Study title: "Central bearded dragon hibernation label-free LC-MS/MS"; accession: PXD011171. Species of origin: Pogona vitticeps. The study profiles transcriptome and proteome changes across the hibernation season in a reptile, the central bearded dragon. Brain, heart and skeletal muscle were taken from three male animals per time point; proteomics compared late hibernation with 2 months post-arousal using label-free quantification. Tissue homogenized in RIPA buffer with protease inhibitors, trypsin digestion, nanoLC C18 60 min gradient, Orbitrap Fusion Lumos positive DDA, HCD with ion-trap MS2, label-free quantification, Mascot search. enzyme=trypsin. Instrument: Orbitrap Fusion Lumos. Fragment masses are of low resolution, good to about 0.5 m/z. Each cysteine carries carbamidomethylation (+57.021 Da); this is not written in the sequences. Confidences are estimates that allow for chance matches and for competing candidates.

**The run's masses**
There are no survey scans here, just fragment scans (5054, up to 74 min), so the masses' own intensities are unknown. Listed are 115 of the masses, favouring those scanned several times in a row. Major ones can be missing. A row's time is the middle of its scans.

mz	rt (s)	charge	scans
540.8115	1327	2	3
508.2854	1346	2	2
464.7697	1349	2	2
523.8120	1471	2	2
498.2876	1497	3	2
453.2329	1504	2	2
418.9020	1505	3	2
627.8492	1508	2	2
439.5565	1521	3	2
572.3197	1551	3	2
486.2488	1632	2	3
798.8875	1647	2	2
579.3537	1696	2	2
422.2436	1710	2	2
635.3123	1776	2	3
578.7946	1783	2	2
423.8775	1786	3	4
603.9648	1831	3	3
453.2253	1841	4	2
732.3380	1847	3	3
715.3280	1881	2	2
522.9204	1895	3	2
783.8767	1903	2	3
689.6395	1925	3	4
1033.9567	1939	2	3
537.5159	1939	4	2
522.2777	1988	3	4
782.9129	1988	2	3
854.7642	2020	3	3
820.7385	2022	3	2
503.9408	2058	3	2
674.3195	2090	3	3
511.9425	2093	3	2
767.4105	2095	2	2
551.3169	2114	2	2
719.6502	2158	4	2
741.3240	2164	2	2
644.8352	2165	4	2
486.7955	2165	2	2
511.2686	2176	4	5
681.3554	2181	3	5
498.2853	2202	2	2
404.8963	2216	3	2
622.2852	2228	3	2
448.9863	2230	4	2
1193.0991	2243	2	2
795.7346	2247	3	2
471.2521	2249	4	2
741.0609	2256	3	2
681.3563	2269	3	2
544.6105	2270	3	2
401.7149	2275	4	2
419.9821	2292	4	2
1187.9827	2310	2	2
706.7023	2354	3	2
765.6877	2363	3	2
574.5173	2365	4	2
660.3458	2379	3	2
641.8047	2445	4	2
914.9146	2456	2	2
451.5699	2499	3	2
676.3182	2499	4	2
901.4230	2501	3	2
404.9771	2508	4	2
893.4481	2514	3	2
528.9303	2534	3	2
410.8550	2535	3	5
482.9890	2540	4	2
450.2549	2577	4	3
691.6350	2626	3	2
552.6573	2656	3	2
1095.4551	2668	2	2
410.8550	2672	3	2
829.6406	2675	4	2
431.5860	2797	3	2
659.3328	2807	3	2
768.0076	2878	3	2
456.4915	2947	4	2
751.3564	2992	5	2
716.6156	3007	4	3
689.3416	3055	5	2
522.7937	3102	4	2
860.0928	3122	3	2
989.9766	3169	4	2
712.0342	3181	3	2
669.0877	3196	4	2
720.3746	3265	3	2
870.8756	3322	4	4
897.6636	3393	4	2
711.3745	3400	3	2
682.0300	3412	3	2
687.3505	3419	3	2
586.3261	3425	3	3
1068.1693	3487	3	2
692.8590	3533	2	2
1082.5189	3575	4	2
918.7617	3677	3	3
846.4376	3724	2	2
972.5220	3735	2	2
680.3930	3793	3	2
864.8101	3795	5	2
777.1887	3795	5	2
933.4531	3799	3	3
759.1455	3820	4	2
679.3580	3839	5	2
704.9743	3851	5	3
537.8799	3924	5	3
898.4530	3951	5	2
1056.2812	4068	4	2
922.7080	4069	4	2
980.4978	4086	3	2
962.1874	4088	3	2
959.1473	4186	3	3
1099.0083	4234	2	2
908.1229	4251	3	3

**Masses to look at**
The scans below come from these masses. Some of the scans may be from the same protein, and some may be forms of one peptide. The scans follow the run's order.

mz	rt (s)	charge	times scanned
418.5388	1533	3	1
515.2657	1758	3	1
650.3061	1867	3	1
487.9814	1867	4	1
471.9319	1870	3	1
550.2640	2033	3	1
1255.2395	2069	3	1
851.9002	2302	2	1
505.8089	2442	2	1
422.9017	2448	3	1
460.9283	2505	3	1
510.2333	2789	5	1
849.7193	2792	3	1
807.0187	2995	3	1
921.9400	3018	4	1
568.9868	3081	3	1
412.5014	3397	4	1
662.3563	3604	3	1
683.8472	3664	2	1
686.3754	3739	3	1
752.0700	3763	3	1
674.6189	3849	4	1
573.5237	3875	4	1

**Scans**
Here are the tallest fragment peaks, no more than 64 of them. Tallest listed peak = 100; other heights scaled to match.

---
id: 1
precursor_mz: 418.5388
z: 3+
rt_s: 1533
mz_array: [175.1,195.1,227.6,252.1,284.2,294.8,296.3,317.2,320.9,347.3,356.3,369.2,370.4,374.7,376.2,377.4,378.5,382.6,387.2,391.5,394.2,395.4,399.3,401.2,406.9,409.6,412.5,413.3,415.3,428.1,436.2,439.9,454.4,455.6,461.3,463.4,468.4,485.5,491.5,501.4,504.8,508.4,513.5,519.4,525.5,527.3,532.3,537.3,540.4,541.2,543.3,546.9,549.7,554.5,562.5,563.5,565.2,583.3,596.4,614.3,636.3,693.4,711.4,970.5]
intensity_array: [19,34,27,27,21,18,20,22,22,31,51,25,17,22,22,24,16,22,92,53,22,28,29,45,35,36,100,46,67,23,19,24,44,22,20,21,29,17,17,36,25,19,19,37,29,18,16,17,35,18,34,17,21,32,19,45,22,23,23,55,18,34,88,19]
Interpretation: HGGYKPSDQHK
Reliability: very strong, 99%
Protein: creatine kinase (CKB, A0A6J0V223)
What each peak is: b2 at 195.1; b3 at 252.1; y2 at 284.2; b6²⁺ at 320.9; y6²⁺ at 356.3; y3-H2O at 394.2; precursor-H2O³⁺ at 412.5; b4 at 415.3; y4 at 527.3; b5 at 543.3; b10²⁺ at 554.5; y5 at 614.3; y6 at 711.4; b9 at 970.5

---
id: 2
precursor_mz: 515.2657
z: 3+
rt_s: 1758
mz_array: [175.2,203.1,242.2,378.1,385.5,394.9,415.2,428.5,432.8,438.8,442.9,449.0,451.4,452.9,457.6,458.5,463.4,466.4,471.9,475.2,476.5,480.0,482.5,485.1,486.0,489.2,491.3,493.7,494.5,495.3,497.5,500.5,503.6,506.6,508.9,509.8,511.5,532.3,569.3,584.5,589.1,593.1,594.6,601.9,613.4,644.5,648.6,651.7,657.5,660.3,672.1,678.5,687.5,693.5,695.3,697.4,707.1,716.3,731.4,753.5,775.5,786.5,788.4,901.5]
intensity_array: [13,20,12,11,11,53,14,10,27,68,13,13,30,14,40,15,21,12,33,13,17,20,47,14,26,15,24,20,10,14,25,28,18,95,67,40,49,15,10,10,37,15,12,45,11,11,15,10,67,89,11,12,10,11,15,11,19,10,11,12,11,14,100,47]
Interpretation: MVHCKIDQTQRK
Reliability: very strong, 99%
Protein: Eukaryotic translation initiation factor 3 subunit M (EIF3M, A0A6J0TSH9)
What each peak is: a2 at 203.1; b6²⁺ at 385.5; y10³⁺ at 438.8; b7²⁺ at 442.9; y11³⁺ at 471.9; b8²⁺ at 506.6; y8²⁺ at 508.9; y4 at 532.3; y9²⁺ at 589.1; y10²⁺ at 657.5; y5 at 660.3; y11²⁺ at 707.1; y6 at 775.5

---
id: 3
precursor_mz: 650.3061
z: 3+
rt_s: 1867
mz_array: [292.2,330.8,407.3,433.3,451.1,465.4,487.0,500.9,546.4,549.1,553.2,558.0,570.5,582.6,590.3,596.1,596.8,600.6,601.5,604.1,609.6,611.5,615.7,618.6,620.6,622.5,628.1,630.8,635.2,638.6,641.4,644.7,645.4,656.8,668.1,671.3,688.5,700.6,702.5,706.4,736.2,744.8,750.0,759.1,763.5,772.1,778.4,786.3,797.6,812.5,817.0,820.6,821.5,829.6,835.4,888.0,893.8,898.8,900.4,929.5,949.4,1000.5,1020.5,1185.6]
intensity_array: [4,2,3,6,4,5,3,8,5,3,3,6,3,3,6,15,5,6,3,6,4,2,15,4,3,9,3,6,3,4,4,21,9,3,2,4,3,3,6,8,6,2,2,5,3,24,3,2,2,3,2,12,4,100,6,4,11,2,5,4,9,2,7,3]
Interpretation: YKDAARSHANECLGSNR
Reliability: very strong, 99%
Protein: Peptidyl-glycine alpha-amidating monooxygenase isoform X1 (PAM, A0A6J0TNG8)
What each peak is: b2 at 292.2; b3 at 407.3; y4 at 433.3; b8²⁺ at 465.4; y5 at 546.4; b10²⁺ at 558.0; y16³⁺ at 596.1; b11²⁺ at 622.5; precursor-H2O³⁺ at 644.7; b12²⁺ at 702.5; y6 at 706.4; y14²⁺ at 772.1; y15-H2O²⁺ at 820.6; y15²⁺ at 829.6; y7 at 835.4; b16²⁺ at 888.0; y16²⁺ at 893.8; b8 at 929.5; y8 at 949.4; b9 at 1000.5; y9 at 1020.5

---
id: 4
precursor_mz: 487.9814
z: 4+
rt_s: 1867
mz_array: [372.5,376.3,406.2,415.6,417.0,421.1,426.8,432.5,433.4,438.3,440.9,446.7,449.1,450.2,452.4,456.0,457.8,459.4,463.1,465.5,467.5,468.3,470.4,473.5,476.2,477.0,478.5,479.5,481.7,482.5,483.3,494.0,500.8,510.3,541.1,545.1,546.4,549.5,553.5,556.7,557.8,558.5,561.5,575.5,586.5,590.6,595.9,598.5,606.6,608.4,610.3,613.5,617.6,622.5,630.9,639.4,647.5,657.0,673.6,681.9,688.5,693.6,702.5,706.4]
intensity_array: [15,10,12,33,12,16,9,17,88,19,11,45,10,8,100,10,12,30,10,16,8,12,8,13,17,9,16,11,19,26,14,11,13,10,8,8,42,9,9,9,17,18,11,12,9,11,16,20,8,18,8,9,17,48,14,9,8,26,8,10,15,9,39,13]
The same neutral mass as scan 3, at another charge and at about the same time. Shared peaks include scan 3's b8²⁺, b11²⁺, b12²⁺, y4, y5 and y6.
Interpretation: YKDAARSHANECLGSNR
Reliability: very strong, 99%
Protein: Peptidyl-glycine alpha-amidating monooxygenase isoform X1 (PAM, A0A6J0TNG8)
What each peak is: y3 at 376.3; b11³⁺ or y11³⁺ at 415.6; y4 at 433.4; b8²⁺ at 465.5; y5 at 546.4; b11²⁺ at 622.5; b12²⁺ at 702.5; y6 at 706.4

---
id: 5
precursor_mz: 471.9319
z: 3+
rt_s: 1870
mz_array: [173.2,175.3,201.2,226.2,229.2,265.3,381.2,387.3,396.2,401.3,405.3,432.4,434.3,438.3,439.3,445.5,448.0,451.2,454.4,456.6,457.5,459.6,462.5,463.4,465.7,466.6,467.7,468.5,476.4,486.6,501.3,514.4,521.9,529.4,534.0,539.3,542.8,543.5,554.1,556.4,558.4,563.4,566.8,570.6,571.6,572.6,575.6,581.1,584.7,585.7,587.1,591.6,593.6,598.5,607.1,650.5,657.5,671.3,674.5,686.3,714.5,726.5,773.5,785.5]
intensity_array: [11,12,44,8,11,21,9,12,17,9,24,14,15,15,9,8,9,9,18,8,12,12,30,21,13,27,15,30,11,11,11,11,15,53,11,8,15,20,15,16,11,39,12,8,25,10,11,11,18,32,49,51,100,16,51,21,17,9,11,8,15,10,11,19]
Interpretation: DLTGNKAGKPSAVR
Reliability: very strong, 99%
Protein: WAS/WASL-interacting protein family member 3 isoform X1 (WIPF3, A0A6J0SM27)
What each peak is: y1 at 175.3; a2 at 201.2; b2 at 229.2; b4 at 387.3; y4 at 432.4; y9²⁺ at 457.5; b5 at 501.3; y10²⁺ at 514.4; y5 at 529.4; y11²⁺ at 542.8; y12²⁺ at 593.6; y6 at 657.5; y7 at 714.5; y8 at 785.5

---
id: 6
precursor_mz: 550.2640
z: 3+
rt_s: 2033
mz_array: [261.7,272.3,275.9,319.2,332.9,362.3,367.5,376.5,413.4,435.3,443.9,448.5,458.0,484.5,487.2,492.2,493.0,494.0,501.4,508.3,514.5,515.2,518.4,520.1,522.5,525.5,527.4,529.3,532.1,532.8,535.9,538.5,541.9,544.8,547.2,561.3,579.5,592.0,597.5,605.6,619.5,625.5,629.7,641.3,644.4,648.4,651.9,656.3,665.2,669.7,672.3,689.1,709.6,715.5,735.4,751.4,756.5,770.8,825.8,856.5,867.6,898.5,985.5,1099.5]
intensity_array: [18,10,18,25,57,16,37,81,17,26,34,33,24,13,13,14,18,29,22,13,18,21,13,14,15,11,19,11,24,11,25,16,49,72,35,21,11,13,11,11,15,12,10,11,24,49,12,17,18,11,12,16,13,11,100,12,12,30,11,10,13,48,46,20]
Interpretation: RQQHNSYSSLESRG
Reliability: very strong, 99%
Protein: Protein lin-7 homolog (LIN7B, A0A6J0TMH2)
What each peak is: b4²⁺ at 275.9; y3 at 319.2; b5²⁺ at 332.9; b6²⁺ at 376.5; b3 at 413.4; b7²⁺ at 458.0; b8²⁺ at 501.4; b9²⁺ at 544.8; y5 at 561.3; y6 at 648.4; b12²⁺ at 709.6; y7 at 735.4; b6 at 751.4; y8 at 898.5; y9 at 985.5; y10 at 1099.5

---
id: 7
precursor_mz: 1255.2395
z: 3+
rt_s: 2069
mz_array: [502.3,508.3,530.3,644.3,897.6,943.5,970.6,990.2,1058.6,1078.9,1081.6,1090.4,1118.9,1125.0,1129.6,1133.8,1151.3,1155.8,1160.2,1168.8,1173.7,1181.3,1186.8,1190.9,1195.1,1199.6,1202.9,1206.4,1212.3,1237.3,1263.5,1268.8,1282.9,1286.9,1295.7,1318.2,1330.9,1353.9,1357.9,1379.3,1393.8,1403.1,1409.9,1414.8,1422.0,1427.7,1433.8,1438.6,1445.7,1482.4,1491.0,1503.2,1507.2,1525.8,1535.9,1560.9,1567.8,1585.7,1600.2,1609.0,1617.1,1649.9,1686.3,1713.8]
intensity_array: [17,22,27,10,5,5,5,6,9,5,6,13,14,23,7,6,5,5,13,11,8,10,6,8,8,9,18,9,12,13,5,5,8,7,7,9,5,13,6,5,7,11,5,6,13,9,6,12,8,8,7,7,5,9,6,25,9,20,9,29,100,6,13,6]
Interpretation: SASFHPSSSAVAASASPAATHQKPCCSHGKDHDSGTK
Reliability: strong, 90%
Protein: Non-selective voltage-gated ion channel VDAC1 (VDAC1, A0A6J0TVI6)
What each peak is: a5 at 502.3; b5 at 530.3; y6 at 644.3; y17²⁺ at 990.2; b11 at 1058.6; y32³⁺ at 1078.9; y10 at 1081.6; b23²⁺ at 1090.4; b33³⁺ or y33³⁺ at 1125.0; b12 at 1129.6; y21²⁺ at 1160.2; y11 at 1168.8; y34³⁺ at 1173.7; y35³⁺ at 1202.9; y24²⁺ at 1282.9; y25²⁺ at 1318.2; y26²⁺ at 1353.9; y27²⁺ at 1403.1; b16-H2O at 1427.7; y28²⁺ at 1438.6; b16 at 1445.7; y29²⁺ at 1482.4; b30²⁺ at 1503.2; y30²⁺ at 1525.8; b31²⁺ at 1560.9; y14-H2O at 1567.8; y14 at 1585.7; y32-H2O²⁺ at 1609.0; y33²⁺ at 1686.3; y15 at 1713.8

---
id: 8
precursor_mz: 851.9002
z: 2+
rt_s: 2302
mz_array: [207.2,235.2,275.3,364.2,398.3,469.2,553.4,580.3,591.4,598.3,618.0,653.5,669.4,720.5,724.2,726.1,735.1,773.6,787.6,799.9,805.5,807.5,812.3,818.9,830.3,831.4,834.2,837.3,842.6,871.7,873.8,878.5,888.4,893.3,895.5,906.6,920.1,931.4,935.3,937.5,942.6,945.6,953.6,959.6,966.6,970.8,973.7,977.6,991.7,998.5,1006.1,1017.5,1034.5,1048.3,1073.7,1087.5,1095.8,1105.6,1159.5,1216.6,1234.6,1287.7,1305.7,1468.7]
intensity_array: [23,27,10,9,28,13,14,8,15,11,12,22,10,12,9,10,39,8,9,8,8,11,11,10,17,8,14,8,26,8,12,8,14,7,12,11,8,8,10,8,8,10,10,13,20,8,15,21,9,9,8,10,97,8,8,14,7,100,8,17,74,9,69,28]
Interpretation: SFYAEAGEQESTKGAK
Reliability: very strong, 99%
Protein: Bcl-2-associated transcription factor 1 isoform X1 (BCLAF1, A0A6J0SJ55)
What each peak is: a2 at 207.2; b2 at 235.2; y3 at 275.3; b3 at 398.3; b4 at 469.2; y11²⁺ at 553.4; b5-H2O at 580.3; y6 at 591.4; b5 at 598.3; y12²⁺ at 618.0; y13²⁺ at 653.5; b6 at 669.4; y7 at 720.5; y14²⁺ at 735.1; b8-H2O at 837.3; y9 at 977.6; y10 at 1034.5; y11 at 1105.6; y12-H2O at 1216.6; y12 at 1234.6; y13-H2O at 1287.7; y13 at 1305.7; y14 at 1468.7

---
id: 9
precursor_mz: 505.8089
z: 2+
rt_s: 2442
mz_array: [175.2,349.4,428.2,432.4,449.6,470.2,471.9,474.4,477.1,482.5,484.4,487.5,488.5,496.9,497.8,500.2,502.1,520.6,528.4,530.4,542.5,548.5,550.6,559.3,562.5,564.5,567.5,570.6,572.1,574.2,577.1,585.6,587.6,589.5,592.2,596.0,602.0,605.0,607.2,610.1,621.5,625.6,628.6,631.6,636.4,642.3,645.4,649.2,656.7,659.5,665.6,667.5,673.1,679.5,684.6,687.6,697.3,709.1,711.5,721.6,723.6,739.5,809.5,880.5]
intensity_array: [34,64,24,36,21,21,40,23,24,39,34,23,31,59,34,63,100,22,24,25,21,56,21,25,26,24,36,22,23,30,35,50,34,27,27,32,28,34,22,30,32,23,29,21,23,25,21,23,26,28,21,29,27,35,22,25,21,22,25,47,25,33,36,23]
Interpretation: no peptide assigned

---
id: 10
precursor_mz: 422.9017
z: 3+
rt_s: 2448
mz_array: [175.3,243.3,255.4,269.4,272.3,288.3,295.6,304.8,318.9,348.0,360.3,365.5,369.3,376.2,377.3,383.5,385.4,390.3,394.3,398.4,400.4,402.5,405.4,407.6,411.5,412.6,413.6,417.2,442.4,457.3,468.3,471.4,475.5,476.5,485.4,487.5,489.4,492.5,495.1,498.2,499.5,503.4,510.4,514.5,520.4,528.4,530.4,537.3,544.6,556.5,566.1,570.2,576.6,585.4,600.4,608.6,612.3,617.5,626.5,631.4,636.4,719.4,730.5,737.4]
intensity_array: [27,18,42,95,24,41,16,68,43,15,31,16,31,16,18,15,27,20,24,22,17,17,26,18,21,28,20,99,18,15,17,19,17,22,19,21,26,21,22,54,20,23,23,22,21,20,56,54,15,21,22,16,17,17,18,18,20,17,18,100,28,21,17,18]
Interpretation: HRNEVTIELR
Reliability: very strong, 99%
Protein: Importin subunit alpha (KPNA3, A0A6J0TXP9)
What each peak is: y1 at 175.3; b4²⁺ at 269.4; y2 at 288.3; b5²⁺ at 318.9; b6-H2O²⁺ at 360.3; b6²⁺ at 369.3; y8²⁺ at 487.5; y4 at 530.4; b4 at 537.3; y5 at 631.4; b5 at 636.4; y6 at 730.5; b6 at 737.4

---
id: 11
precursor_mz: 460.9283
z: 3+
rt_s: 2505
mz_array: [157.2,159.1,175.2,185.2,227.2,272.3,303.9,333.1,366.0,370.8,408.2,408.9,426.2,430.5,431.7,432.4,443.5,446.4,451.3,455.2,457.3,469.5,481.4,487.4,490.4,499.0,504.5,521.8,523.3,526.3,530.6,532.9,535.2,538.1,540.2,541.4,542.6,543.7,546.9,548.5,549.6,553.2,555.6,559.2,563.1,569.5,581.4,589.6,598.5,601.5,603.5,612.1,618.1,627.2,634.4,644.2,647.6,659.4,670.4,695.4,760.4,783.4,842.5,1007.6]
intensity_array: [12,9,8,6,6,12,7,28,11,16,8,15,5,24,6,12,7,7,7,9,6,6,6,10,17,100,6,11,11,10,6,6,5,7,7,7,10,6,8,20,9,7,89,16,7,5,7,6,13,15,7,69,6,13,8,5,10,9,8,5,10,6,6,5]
Interpretation: SALLHEIQRGTR
Reliability: very strong, 99%
Protein: WAS/WASL-interacting protein family member 3 isoform X1 (WIPF3, A0A6J0SM27)
What each peak is: y1-H2O at 157.2; b2 at 159.1; y1 at 175.2; b3 at 272.3; y3 or y8³⁺ at 333.1; y6²⁺ at 366.0; y9³⁺ at 370.8; y7²⁺ at 430.5; precursor-H2O³⁺ at 455.2; y8²⁺ at 499.0; y9²⁺ at 555.6; y10²⁺ at 612.1; y11²⁺ at 647.6

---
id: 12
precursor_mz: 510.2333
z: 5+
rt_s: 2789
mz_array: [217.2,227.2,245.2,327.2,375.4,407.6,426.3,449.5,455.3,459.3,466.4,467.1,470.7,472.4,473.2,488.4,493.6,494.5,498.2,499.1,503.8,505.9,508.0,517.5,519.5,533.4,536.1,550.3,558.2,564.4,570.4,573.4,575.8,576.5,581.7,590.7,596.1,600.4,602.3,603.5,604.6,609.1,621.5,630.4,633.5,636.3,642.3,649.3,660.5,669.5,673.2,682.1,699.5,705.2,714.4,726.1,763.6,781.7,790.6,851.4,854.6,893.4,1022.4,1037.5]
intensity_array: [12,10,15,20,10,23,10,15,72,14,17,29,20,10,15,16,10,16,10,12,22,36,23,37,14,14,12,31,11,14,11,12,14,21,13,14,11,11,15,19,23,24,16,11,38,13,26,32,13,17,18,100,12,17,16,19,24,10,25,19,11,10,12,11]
Interpretation: KNFCVEDEYPDLSVHNNHMAK
Reliability: very strong, 99%
Protein: creatine kinase (CKB, A0A6J0V223)
What each peak is: y12³⁺ at 455.3; y9²⁺ at 519.5; b4 at 550.3; y10²⁺ at 575.8; y5 at 600.4; y11²⁺ at 633.5; b5 at 649.3; y12²⁺ at 682.1; b11²⁺ at 699.5; y6 at 714.4; y13²⁺ at 763.6; y7 at 851.4; b7 at 893.4; b8 at 1022.4; y9 at 1037.5

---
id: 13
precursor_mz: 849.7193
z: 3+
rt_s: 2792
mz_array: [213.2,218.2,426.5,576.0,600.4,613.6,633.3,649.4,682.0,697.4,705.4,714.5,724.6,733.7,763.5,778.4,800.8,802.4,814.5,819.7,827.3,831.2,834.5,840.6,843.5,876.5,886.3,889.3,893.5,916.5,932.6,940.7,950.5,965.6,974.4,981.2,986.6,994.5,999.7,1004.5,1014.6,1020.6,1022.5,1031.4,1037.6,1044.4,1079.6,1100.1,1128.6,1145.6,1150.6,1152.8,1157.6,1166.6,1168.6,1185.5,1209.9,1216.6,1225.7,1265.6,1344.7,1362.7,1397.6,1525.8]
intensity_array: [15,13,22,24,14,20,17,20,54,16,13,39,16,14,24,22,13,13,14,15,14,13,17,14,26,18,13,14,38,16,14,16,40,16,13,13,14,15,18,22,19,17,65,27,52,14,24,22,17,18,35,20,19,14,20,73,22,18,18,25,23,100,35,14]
The same neutral mass as scan 12, at another charge and at about the same time. Recurring here: scan 12's b7, b8, y5, y6, y9, y10²⁺, y12²⁺ and y13²⁺.
Interpretation: KNFCVEDEYPDLSVHNNHMAK
Reliability: very strong, 99%
Protein: creatine kinase (CKB, A0A6J0V223)
What each peak is: y2 at 218.2; y7²⁺ at 426.5; y10²⁺ at 576.0; y5 at 600.4; b5 at 649.4; y12²⁺ at 682.0; y6 at 714.5; y13²⁺ at 763.5; b6 at 778.4; b7 at 893.5; y8 at 950.5; b16-H2O²⁺ at 965.6; b16²⁺ at 974.4; a8 at 994.5; y17²⁺ at 999.7; b8-H2O at 1004.5; b8 at 1022.5; y9 at 1037.6; y18²⁺ at 1079.6; b18²⁺ at 1100.1; y10 at 1150.6; b9-NH3 at 1168.6; b9 at 1185.5; y11 or b10-NH3 at 1265.6; y12-H2O at 1344.7; y12 at 1362.7; b11 at 1397.6; y13 at 1525.8

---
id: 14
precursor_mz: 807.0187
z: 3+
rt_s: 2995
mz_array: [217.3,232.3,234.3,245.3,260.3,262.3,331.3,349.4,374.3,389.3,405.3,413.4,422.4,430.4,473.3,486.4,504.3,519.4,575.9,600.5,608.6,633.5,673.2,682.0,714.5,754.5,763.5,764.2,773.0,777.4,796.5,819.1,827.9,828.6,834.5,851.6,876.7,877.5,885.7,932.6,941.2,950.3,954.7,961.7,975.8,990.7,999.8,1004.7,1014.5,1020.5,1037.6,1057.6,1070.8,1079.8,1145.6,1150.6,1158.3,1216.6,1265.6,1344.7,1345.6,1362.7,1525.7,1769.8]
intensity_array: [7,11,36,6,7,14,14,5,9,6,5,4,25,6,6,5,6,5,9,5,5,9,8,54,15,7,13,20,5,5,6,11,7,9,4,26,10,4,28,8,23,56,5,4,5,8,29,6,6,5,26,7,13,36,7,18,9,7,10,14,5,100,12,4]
Against scan 12, the neutral mass is about 128.10 Da lighter. The peaks in common include that scan's y6, y7, y9, y9²⁺, y10²⁺, y11²⁺, y12²⁺ and y13²⁺. Shifted by that mass: scan 12's b4 to 422.4 (b3 here).
Interpretation: NFCVEDEYPDLSVHNNHMAK
Reliability: very strong, 99%
Protein: creatine kinase (CKB, A0A6J0V223)
What each peak is: a2 at 234.3; b2-NH3 at 245.3; b2 at 262.3; y3-H2O at 331.3; y3 at 349.4; b3-NH3 at 405.3; b3 at 422.4; y4 at 486.4; b4-NH3 at 504.3; y9²⁺ at 519.4; y10²⁺ at 575.9; y5 at 600.5; y11²⁺ at 633.5; y12²⁺ at 682.0; y6 at 714.5; y13-H2O²⁺ at 754.5; y13²⁺ at 763.5; y14-H2O²⁺ at 819.1; y14²⁺ at 827.9; y7-NH3 at 834.5; y7 at 851.6; y15-H2O²⁺ at 876.7; y15²⁺ at 885.7; y8-H2O at 932.6; y16-H2O²⁺ at 941.2; y16²⁺ or y8 at 950.3; y17-H2O²⁺ at 990.7; y17²⁺ at 999.8; y9-NH3 at 1020.5; y9 at 1037.6; b8 at 1057.6; y18-H2O²⁺ at 1070.8; y18²⁺ at 1079.8; y10 at 1150.6; y11 at 1265.6; y12-H2O at 1344.7; y12-H2O+i at 1345.6; y12 at 1362.7; y13 at 1525.7; y15 at 1769.8

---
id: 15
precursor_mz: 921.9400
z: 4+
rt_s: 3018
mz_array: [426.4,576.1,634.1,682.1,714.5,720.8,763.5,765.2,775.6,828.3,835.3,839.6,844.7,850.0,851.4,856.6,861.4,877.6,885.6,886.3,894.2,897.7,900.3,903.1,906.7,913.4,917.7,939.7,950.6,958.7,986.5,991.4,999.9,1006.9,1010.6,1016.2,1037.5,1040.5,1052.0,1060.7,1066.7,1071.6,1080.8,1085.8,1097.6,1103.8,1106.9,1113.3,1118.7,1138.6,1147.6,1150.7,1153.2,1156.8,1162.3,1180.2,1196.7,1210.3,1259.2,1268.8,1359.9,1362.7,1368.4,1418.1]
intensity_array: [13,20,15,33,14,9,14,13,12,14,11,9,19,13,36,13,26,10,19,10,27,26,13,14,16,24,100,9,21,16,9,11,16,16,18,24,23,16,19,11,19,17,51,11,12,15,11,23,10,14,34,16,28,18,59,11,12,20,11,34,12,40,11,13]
Compared with scan 13, the neutral mass is about 1137.59 Da heavier. Shared peaks include scan 13's y7²⁺, y9, y10 and y12.
Interpretation: PFSNSHNLLKKNFCVEDEYPDLSVHNNHMAK
Reliability: very strong, 99%
Protein: creatine kinase (CKB, A0A6J0V223)
What each peak is: y7²⁺ at 426.4; y12²⁺ or b12-H2O²⁺ at 682.1; y7 at 851.4; b15²⁺ at 894.2; precursor-H2O⁴⁺ at 917.7; b16²⁺ at 958.7; b9 at 1010.6; b17²⁺ at 1016.2; y9 at 1037.5; b18²⁺ or y27³⁺ at 1080.8; b10 at 1138.6; y29³⁺ at 1147.6; y10 at 1150.7; y19²⁺ or b19-H2O²⁺ at 1153.2; b19²⁺ at 1162.3; y20²⁺ at 1210.3; b21-H2O²⁺ at 1259.2; y12 at 1362.7; b23²⁺ at 1368.4

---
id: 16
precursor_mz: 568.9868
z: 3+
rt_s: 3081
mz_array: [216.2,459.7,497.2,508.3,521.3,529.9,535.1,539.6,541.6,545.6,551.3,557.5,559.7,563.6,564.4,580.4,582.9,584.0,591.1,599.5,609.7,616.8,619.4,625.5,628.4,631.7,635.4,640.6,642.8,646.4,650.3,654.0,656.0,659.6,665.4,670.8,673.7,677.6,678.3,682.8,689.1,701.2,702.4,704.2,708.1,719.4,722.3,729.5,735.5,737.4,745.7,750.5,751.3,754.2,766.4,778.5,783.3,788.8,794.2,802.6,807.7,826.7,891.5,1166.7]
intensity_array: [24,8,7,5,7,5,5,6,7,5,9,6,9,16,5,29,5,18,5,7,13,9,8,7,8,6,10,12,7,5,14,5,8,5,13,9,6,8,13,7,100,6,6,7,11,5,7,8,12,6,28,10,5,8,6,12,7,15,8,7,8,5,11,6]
Interpretation: TNLPIFKLKESCVR
Reliability: very strong, 99%
Protein: Sorting nexin-12 (SNX12, A0A6J0TWZ1)
What each peak is: b2 at 216.2; y9²⁺ or b10-H2O²⁺ at 584.0; y10²⁺ at 640.6; y5 at 650.3; y11²⁺ at 689.1; y12²⁺ at 745.7; y6 at 778.5; y13²⁺ at 802.6; y7 at 891.5; y9 at 1166.7

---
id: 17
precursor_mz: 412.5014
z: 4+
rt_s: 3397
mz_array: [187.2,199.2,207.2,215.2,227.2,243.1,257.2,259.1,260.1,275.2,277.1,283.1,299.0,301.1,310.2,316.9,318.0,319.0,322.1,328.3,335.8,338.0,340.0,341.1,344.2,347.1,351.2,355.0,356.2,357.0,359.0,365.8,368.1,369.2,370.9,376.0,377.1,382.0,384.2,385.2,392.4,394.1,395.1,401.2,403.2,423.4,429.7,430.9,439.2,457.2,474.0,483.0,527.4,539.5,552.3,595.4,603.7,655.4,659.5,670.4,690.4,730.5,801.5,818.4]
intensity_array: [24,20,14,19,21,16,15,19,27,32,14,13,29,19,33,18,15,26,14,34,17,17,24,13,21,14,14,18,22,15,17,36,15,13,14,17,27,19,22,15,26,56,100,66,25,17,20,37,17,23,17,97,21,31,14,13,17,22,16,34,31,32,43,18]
Interpretation: ILTLELYAALRDKK
Reliability: very strong, 99%
Protein: creatine kinase (CKB, A0A6J0V223)
What each peak is: a2 at 199.2; b2 at 227.2; y2-H2O at 257.2; y2 at 275.2; b3-H2O at 310.2; b3 at 328.3; y6²⁺ at 365.8; y7²⁺ at 401.2; b4-H2O at 423.4; y8²⁺ at 483.0; y9²⁺ at 539.5; b5-H2O at 552.3; y5 at 659.5; y6 at 730.5; y7 at 801.5

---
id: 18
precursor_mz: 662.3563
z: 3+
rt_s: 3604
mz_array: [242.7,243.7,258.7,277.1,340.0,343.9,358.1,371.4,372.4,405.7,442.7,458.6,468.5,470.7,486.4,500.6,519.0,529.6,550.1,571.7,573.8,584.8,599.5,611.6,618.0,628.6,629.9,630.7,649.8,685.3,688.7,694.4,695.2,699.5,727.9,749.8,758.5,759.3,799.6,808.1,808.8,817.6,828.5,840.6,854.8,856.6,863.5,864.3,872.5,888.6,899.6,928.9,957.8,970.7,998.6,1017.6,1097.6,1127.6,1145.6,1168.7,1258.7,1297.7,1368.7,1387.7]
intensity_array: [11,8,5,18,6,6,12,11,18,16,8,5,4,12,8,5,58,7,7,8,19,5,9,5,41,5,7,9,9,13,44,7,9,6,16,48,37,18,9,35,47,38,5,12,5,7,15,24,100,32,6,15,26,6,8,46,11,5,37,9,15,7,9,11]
Interpretation: AGIEVQEIKEAEAVIETR
Reliability: very strong, 99%
Protein: Peptidyl-glycine alpha-amidating monooxygenase isoform X1 (PAM, A0A6J0TNG8)
What each peak is: b4 at 371.4; b11²⁺ at 584.8; y5-H2O at 599.5; y11²⁺ at 629.9; b12²⁺ at 649.8; b13²⁺ or y12-H2O²⁺ at 685.3; y6 at 688.7; y12²⁺ at 694.4; a7 at 699.5; y13²⁺ at 758.5; y14²⁺ at 808.1; y7 at 817.6; b8 at 840.6; y15-H2O²⁺ at 863.5; y15²⁺ at 872.5; y8 at 888.6; y16²⁺ at 928.9; y17²⁺ at 957.8; y9 at 1017.6; b10 at 1097.6; y10-H2O at 1127.6; y10 at 1145.6; b11 at 1168.7; y11 at 1258.7; b12 at 1297.7; b13 at 1368.7; y12 at 1387.7

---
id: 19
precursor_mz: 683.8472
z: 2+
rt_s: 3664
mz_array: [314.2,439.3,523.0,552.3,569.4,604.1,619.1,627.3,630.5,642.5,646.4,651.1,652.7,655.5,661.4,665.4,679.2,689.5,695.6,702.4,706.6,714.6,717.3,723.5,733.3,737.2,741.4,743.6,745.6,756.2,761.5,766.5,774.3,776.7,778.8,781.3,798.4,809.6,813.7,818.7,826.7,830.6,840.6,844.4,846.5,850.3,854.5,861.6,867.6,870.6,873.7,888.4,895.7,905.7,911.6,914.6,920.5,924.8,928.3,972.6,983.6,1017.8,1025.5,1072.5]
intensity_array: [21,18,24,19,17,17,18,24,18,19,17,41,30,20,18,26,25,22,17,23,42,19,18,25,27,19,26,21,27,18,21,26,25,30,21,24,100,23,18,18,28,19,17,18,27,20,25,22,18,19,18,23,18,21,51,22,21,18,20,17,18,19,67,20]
Interpretation: GGGGLNLGNFFASR
Reliability: strong, 90%
Protein: Peptidyl-glycine alpha-amidating monooxygenase isoform X1 (PAM, A0A6J0TNG8)
What each peak is: a5 at 314.2; b6-NH3 at 439.3; b7-NH3 at 552.3; b7 at 569.4; y5 at 627.3; y13²⁺ at 655.5; y6 at 741.4; y7 at 798.4; y8 at 911.6; y9 at 1025.5

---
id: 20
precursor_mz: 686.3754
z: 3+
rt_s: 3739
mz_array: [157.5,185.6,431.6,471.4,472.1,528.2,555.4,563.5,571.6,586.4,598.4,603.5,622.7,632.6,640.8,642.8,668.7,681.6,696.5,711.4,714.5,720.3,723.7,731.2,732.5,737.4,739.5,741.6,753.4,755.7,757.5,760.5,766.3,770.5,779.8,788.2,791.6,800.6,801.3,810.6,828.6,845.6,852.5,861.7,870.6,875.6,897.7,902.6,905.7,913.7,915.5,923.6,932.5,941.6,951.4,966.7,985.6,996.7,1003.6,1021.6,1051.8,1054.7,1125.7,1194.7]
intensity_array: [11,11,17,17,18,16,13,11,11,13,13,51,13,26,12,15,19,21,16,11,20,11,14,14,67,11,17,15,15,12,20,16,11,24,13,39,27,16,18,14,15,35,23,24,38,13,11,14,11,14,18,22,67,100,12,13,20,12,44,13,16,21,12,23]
Interpretation: AIEKLSVEALASLEGDLNGK
Reliability: very strong, 99%
Protein: creatine kinase (CKB, A0A6J0V223)
What each peak is: b9²⁺ at 471.4; b10²⁺ at 528.2; b5 at 555.4; b11²⁺ at 563.5; y6 at 603.5; y7 at 732.5; b7 at 741.6; y8 at 845.6; b17-H2O²⁺ at 861.7; b8 or b17²⁺ at 870.6; y9-NH3 at 915.5; b9-H2O at 923.6; y9 at 932.5; b9 at 941.6; y10 at 1003.6; b10 at 1054.7; b11 at 1125.7

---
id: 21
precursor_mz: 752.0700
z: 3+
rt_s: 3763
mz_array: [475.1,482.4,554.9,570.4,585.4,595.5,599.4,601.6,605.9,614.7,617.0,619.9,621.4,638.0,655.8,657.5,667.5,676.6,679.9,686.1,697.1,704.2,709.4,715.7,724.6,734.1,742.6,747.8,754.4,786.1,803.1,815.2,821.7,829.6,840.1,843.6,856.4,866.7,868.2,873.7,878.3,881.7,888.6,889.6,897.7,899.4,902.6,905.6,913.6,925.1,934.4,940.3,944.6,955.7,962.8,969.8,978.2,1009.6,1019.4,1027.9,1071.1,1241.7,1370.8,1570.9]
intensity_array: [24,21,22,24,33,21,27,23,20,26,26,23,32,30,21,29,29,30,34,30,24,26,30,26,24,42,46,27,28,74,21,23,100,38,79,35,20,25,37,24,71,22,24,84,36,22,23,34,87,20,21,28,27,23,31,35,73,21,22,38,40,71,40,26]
Interpretation: LSVEALASLEGDLNGKYYALK
Reliability: very strong, 99%
Protein: creatine kinase (CKB, A0A6J0V223)
What each peak is: b5-H2O at 482.4; b6-H2O at 595.5; y11²⁺ at 621.4; y5 at 657.5; y12²⁺ at 686.1; y13²⁺ at 742.6; y14²⁺ at 786.1; y15²⁺ at 821.7; b9-H2O at 866.7; y16²⁺ at 878.3; y17²⁺ at 913.6; b18²⁺ at 962.8; y18²⁺ at 978.2; y19²⁺ at 1027.9; y20²⁺ at 1071.1; y11 at 1241.7; y12 at 1370.8; y14 at 1570.9

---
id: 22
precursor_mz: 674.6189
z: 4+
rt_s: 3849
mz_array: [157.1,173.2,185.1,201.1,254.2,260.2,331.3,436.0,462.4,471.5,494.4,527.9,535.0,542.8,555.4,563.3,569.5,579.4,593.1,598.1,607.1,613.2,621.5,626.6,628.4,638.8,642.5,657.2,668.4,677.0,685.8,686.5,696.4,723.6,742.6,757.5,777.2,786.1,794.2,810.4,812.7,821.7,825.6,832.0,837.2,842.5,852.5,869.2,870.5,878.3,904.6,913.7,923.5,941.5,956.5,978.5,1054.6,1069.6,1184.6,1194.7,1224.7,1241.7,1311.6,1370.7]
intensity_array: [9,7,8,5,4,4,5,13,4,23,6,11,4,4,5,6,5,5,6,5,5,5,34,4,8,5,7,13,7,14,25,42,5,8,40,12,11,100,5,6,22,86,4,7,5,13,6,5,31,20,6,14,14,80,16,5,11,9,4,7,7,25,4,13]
Compared with scan 21, this peptide measures about 441.26 Da heavier. The peaks in common include scan 21's y11²⁺, y12, y12²⁺, y13²⁺, y14²⁺, y15²⁺, y16²⁺ and y17²⁺.
Interpretation: AIEKLSVEALASLEGDLNGKYYALK
Reliability: very strong, 99%
Protein: creatine kinase (CKB, A0A6J0V223)
What each peak is: a2 at 157.1; b2 at 185.1; y2 at 260.2; y3 at 331.3; b8²⁺ at 436.0; b9²⁺ at 471.5; y4 at 494.4; b10²⁺ at 527.9; b5 at 555.4; b11²⁺ at 563.3; y10²⁺ at 593.1; b12²⁺ at 607.1; y11²⁺ at 621.5; b6 at 642.5; y5 at 657.2; y12-H2O²⁺ at 677.0; y12²⁺ at 685.8; y13²⁺ at 742.6; y14²⁺ at 786.1; y15²⁺ at 821.7; y7 at 842.5; b8-H2O at 852.5; b8 or b17²⁺ at 870.5; y16²⁺ at 878.3; y17-H2O²⁺ at 904.6; y17²⁺ at 913.7; b9-H2O at 923.5; b9 at 941.5; y8 at 956.5; b10 at 1054.6; y9 at 1069.6; y10 at 1184.6; b12-H2O at 1194.7; y11-NH3 at 1224.7; y11 at 1241.7; y12 at 1370.7

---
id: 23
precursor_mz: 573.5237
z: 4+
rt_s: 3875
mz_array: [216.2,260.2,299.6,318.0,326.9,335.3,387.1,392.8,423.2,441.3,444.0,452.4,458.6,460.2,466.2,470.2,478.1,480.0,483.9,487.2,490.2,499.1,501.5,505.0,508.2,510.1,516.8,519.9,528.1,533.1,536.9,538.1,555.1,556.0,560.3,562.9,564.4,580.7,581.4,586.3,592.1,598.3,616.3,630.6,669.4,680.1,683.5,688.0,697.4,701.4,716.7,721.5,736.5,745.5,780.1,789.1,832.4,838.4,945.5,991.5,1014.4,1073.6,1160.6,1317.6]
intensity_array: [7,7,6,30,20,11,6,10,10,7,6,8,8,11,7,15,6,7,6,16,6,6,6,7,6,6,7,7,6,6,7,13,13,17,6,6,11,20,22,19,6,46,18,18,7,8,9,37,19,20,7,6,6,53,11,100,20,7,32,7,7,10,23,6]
Interpretation: EDKDQVSDDVSKLMDYYLK
Reliability: very strong, 99%
Protein: Secretogranin-2 (SCG2, A0A6J0TRH9)
What each peak is: y2 at 260.2; y3 at 423.2; a4 at 460.2; b4-H2O at 470.2; b9²⁺ at 516.8; y9²⁺ at 580.7; y4 at 586.3; b5-H2O at 598.3; b5 at 616.3; y10²⁺ at 630.6; y11²⁺ at 688.0; b6-H2O at 697.4; y5 at 701.4; y12-H2O²⁺ at 736.5; y12²⁺ at 745.5; y13-H2O²⁺ at 780.1; y13²⁺ at 789.1; y6 at 832.4; y14²⁺ at 838.4; y7 at 945.5; b9-H2O at 1014.4; y8 at 1073.6; y9 at 1160.6

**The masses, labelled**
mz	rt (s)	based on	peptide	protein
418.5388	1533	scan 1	HGGYKPSDQHK	CKB
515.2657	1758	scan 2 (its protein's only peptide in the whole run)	MVHCKIDQTQRK	EIF3M (rests on one peptide)
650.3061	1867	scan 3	YKDAARSHANECLGSNR	PAM
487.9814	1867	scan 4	YKDAARSHANECLGSNR	PAM
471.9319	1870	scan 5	DLTGNKAGKPSAVR	WIPF3
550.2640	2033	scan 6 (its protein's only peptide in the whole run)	RQQHNSYSSLESRG	LIN7B (rests on one peptide)
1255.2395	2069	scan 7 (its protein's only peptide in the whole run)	SASFHPSSSAVAASASPAATHQKPCCSHGKDHDSGTK	VDAC1 (rests on one peptide)
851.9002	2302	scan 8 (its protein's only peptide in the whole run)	SFYAEAGEQESTKGAK	BCLAF1 (rests on one peptide)
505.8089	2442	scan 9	unassigned	-
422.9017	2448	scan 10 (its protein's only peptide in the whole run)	HRNEVTIELR	KPNA3 (rests on one peptide)
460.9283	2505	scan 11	SALLHEIQRGTR	WIPF3
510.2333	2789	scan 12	KNFCVEDEYPDLSVHNNHMAK	CKB
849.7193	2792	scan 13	KNFCVEDEYPDLSVHNNHMAK	CKB
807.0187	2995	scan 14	NFCVEDEYPDLSVHNNHMAK	CKB
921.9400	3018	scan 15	PFSNSHNLLKKNFCVEDEYPDLSVHNNHMAK	CKB
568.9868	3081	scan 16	TNLPIFKLKESCVR	SNX12
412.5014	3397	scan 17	ILTLELYAALRDKK	CKB
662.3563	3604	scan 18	AGIEVQEIKEAEAVIETR	PAM
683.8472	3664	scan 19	GGGGLNLGNFFASR	PAM
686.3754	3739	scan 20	AIEKLSVEALASLEGDLNGK	CKB
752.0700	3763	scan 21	LSVEALASLEGDLNGKYYALK	CKB
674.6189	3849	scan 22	AIEKLSVEALASLEGDLNGKYYALK	CKB
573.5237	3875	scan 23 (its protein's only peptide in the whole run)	EDKDQVSDDVSKLMDYYLK	SCG2 (rests on one peptide)

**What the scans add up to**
- Scans 1, 12, 13, 14, 15, 17, 20, 21 and 22: 8 peptides of creatine kinase (CKB, A0A6J0V223). These scans cover residues 2-46, 97-107 and 153-177 of its 381 residues.
- Scans 3, 4, 18 and 19: 3 peptides of Peptidyl-glycine alpha-amidating monooxygenase isoform X1 (PAM, A0A6J0TNG8). These scans cover residues 32-48, 822-839 and 920-933 of its 978 residues.
- Scans 5 and 11: 2 peptides of WAS/WASL-interacting protein family member 3 isoform X1 (WIPF3, A0A6J0SM27). These scans cover residues 104-115 and 173-186 of its 558 residues.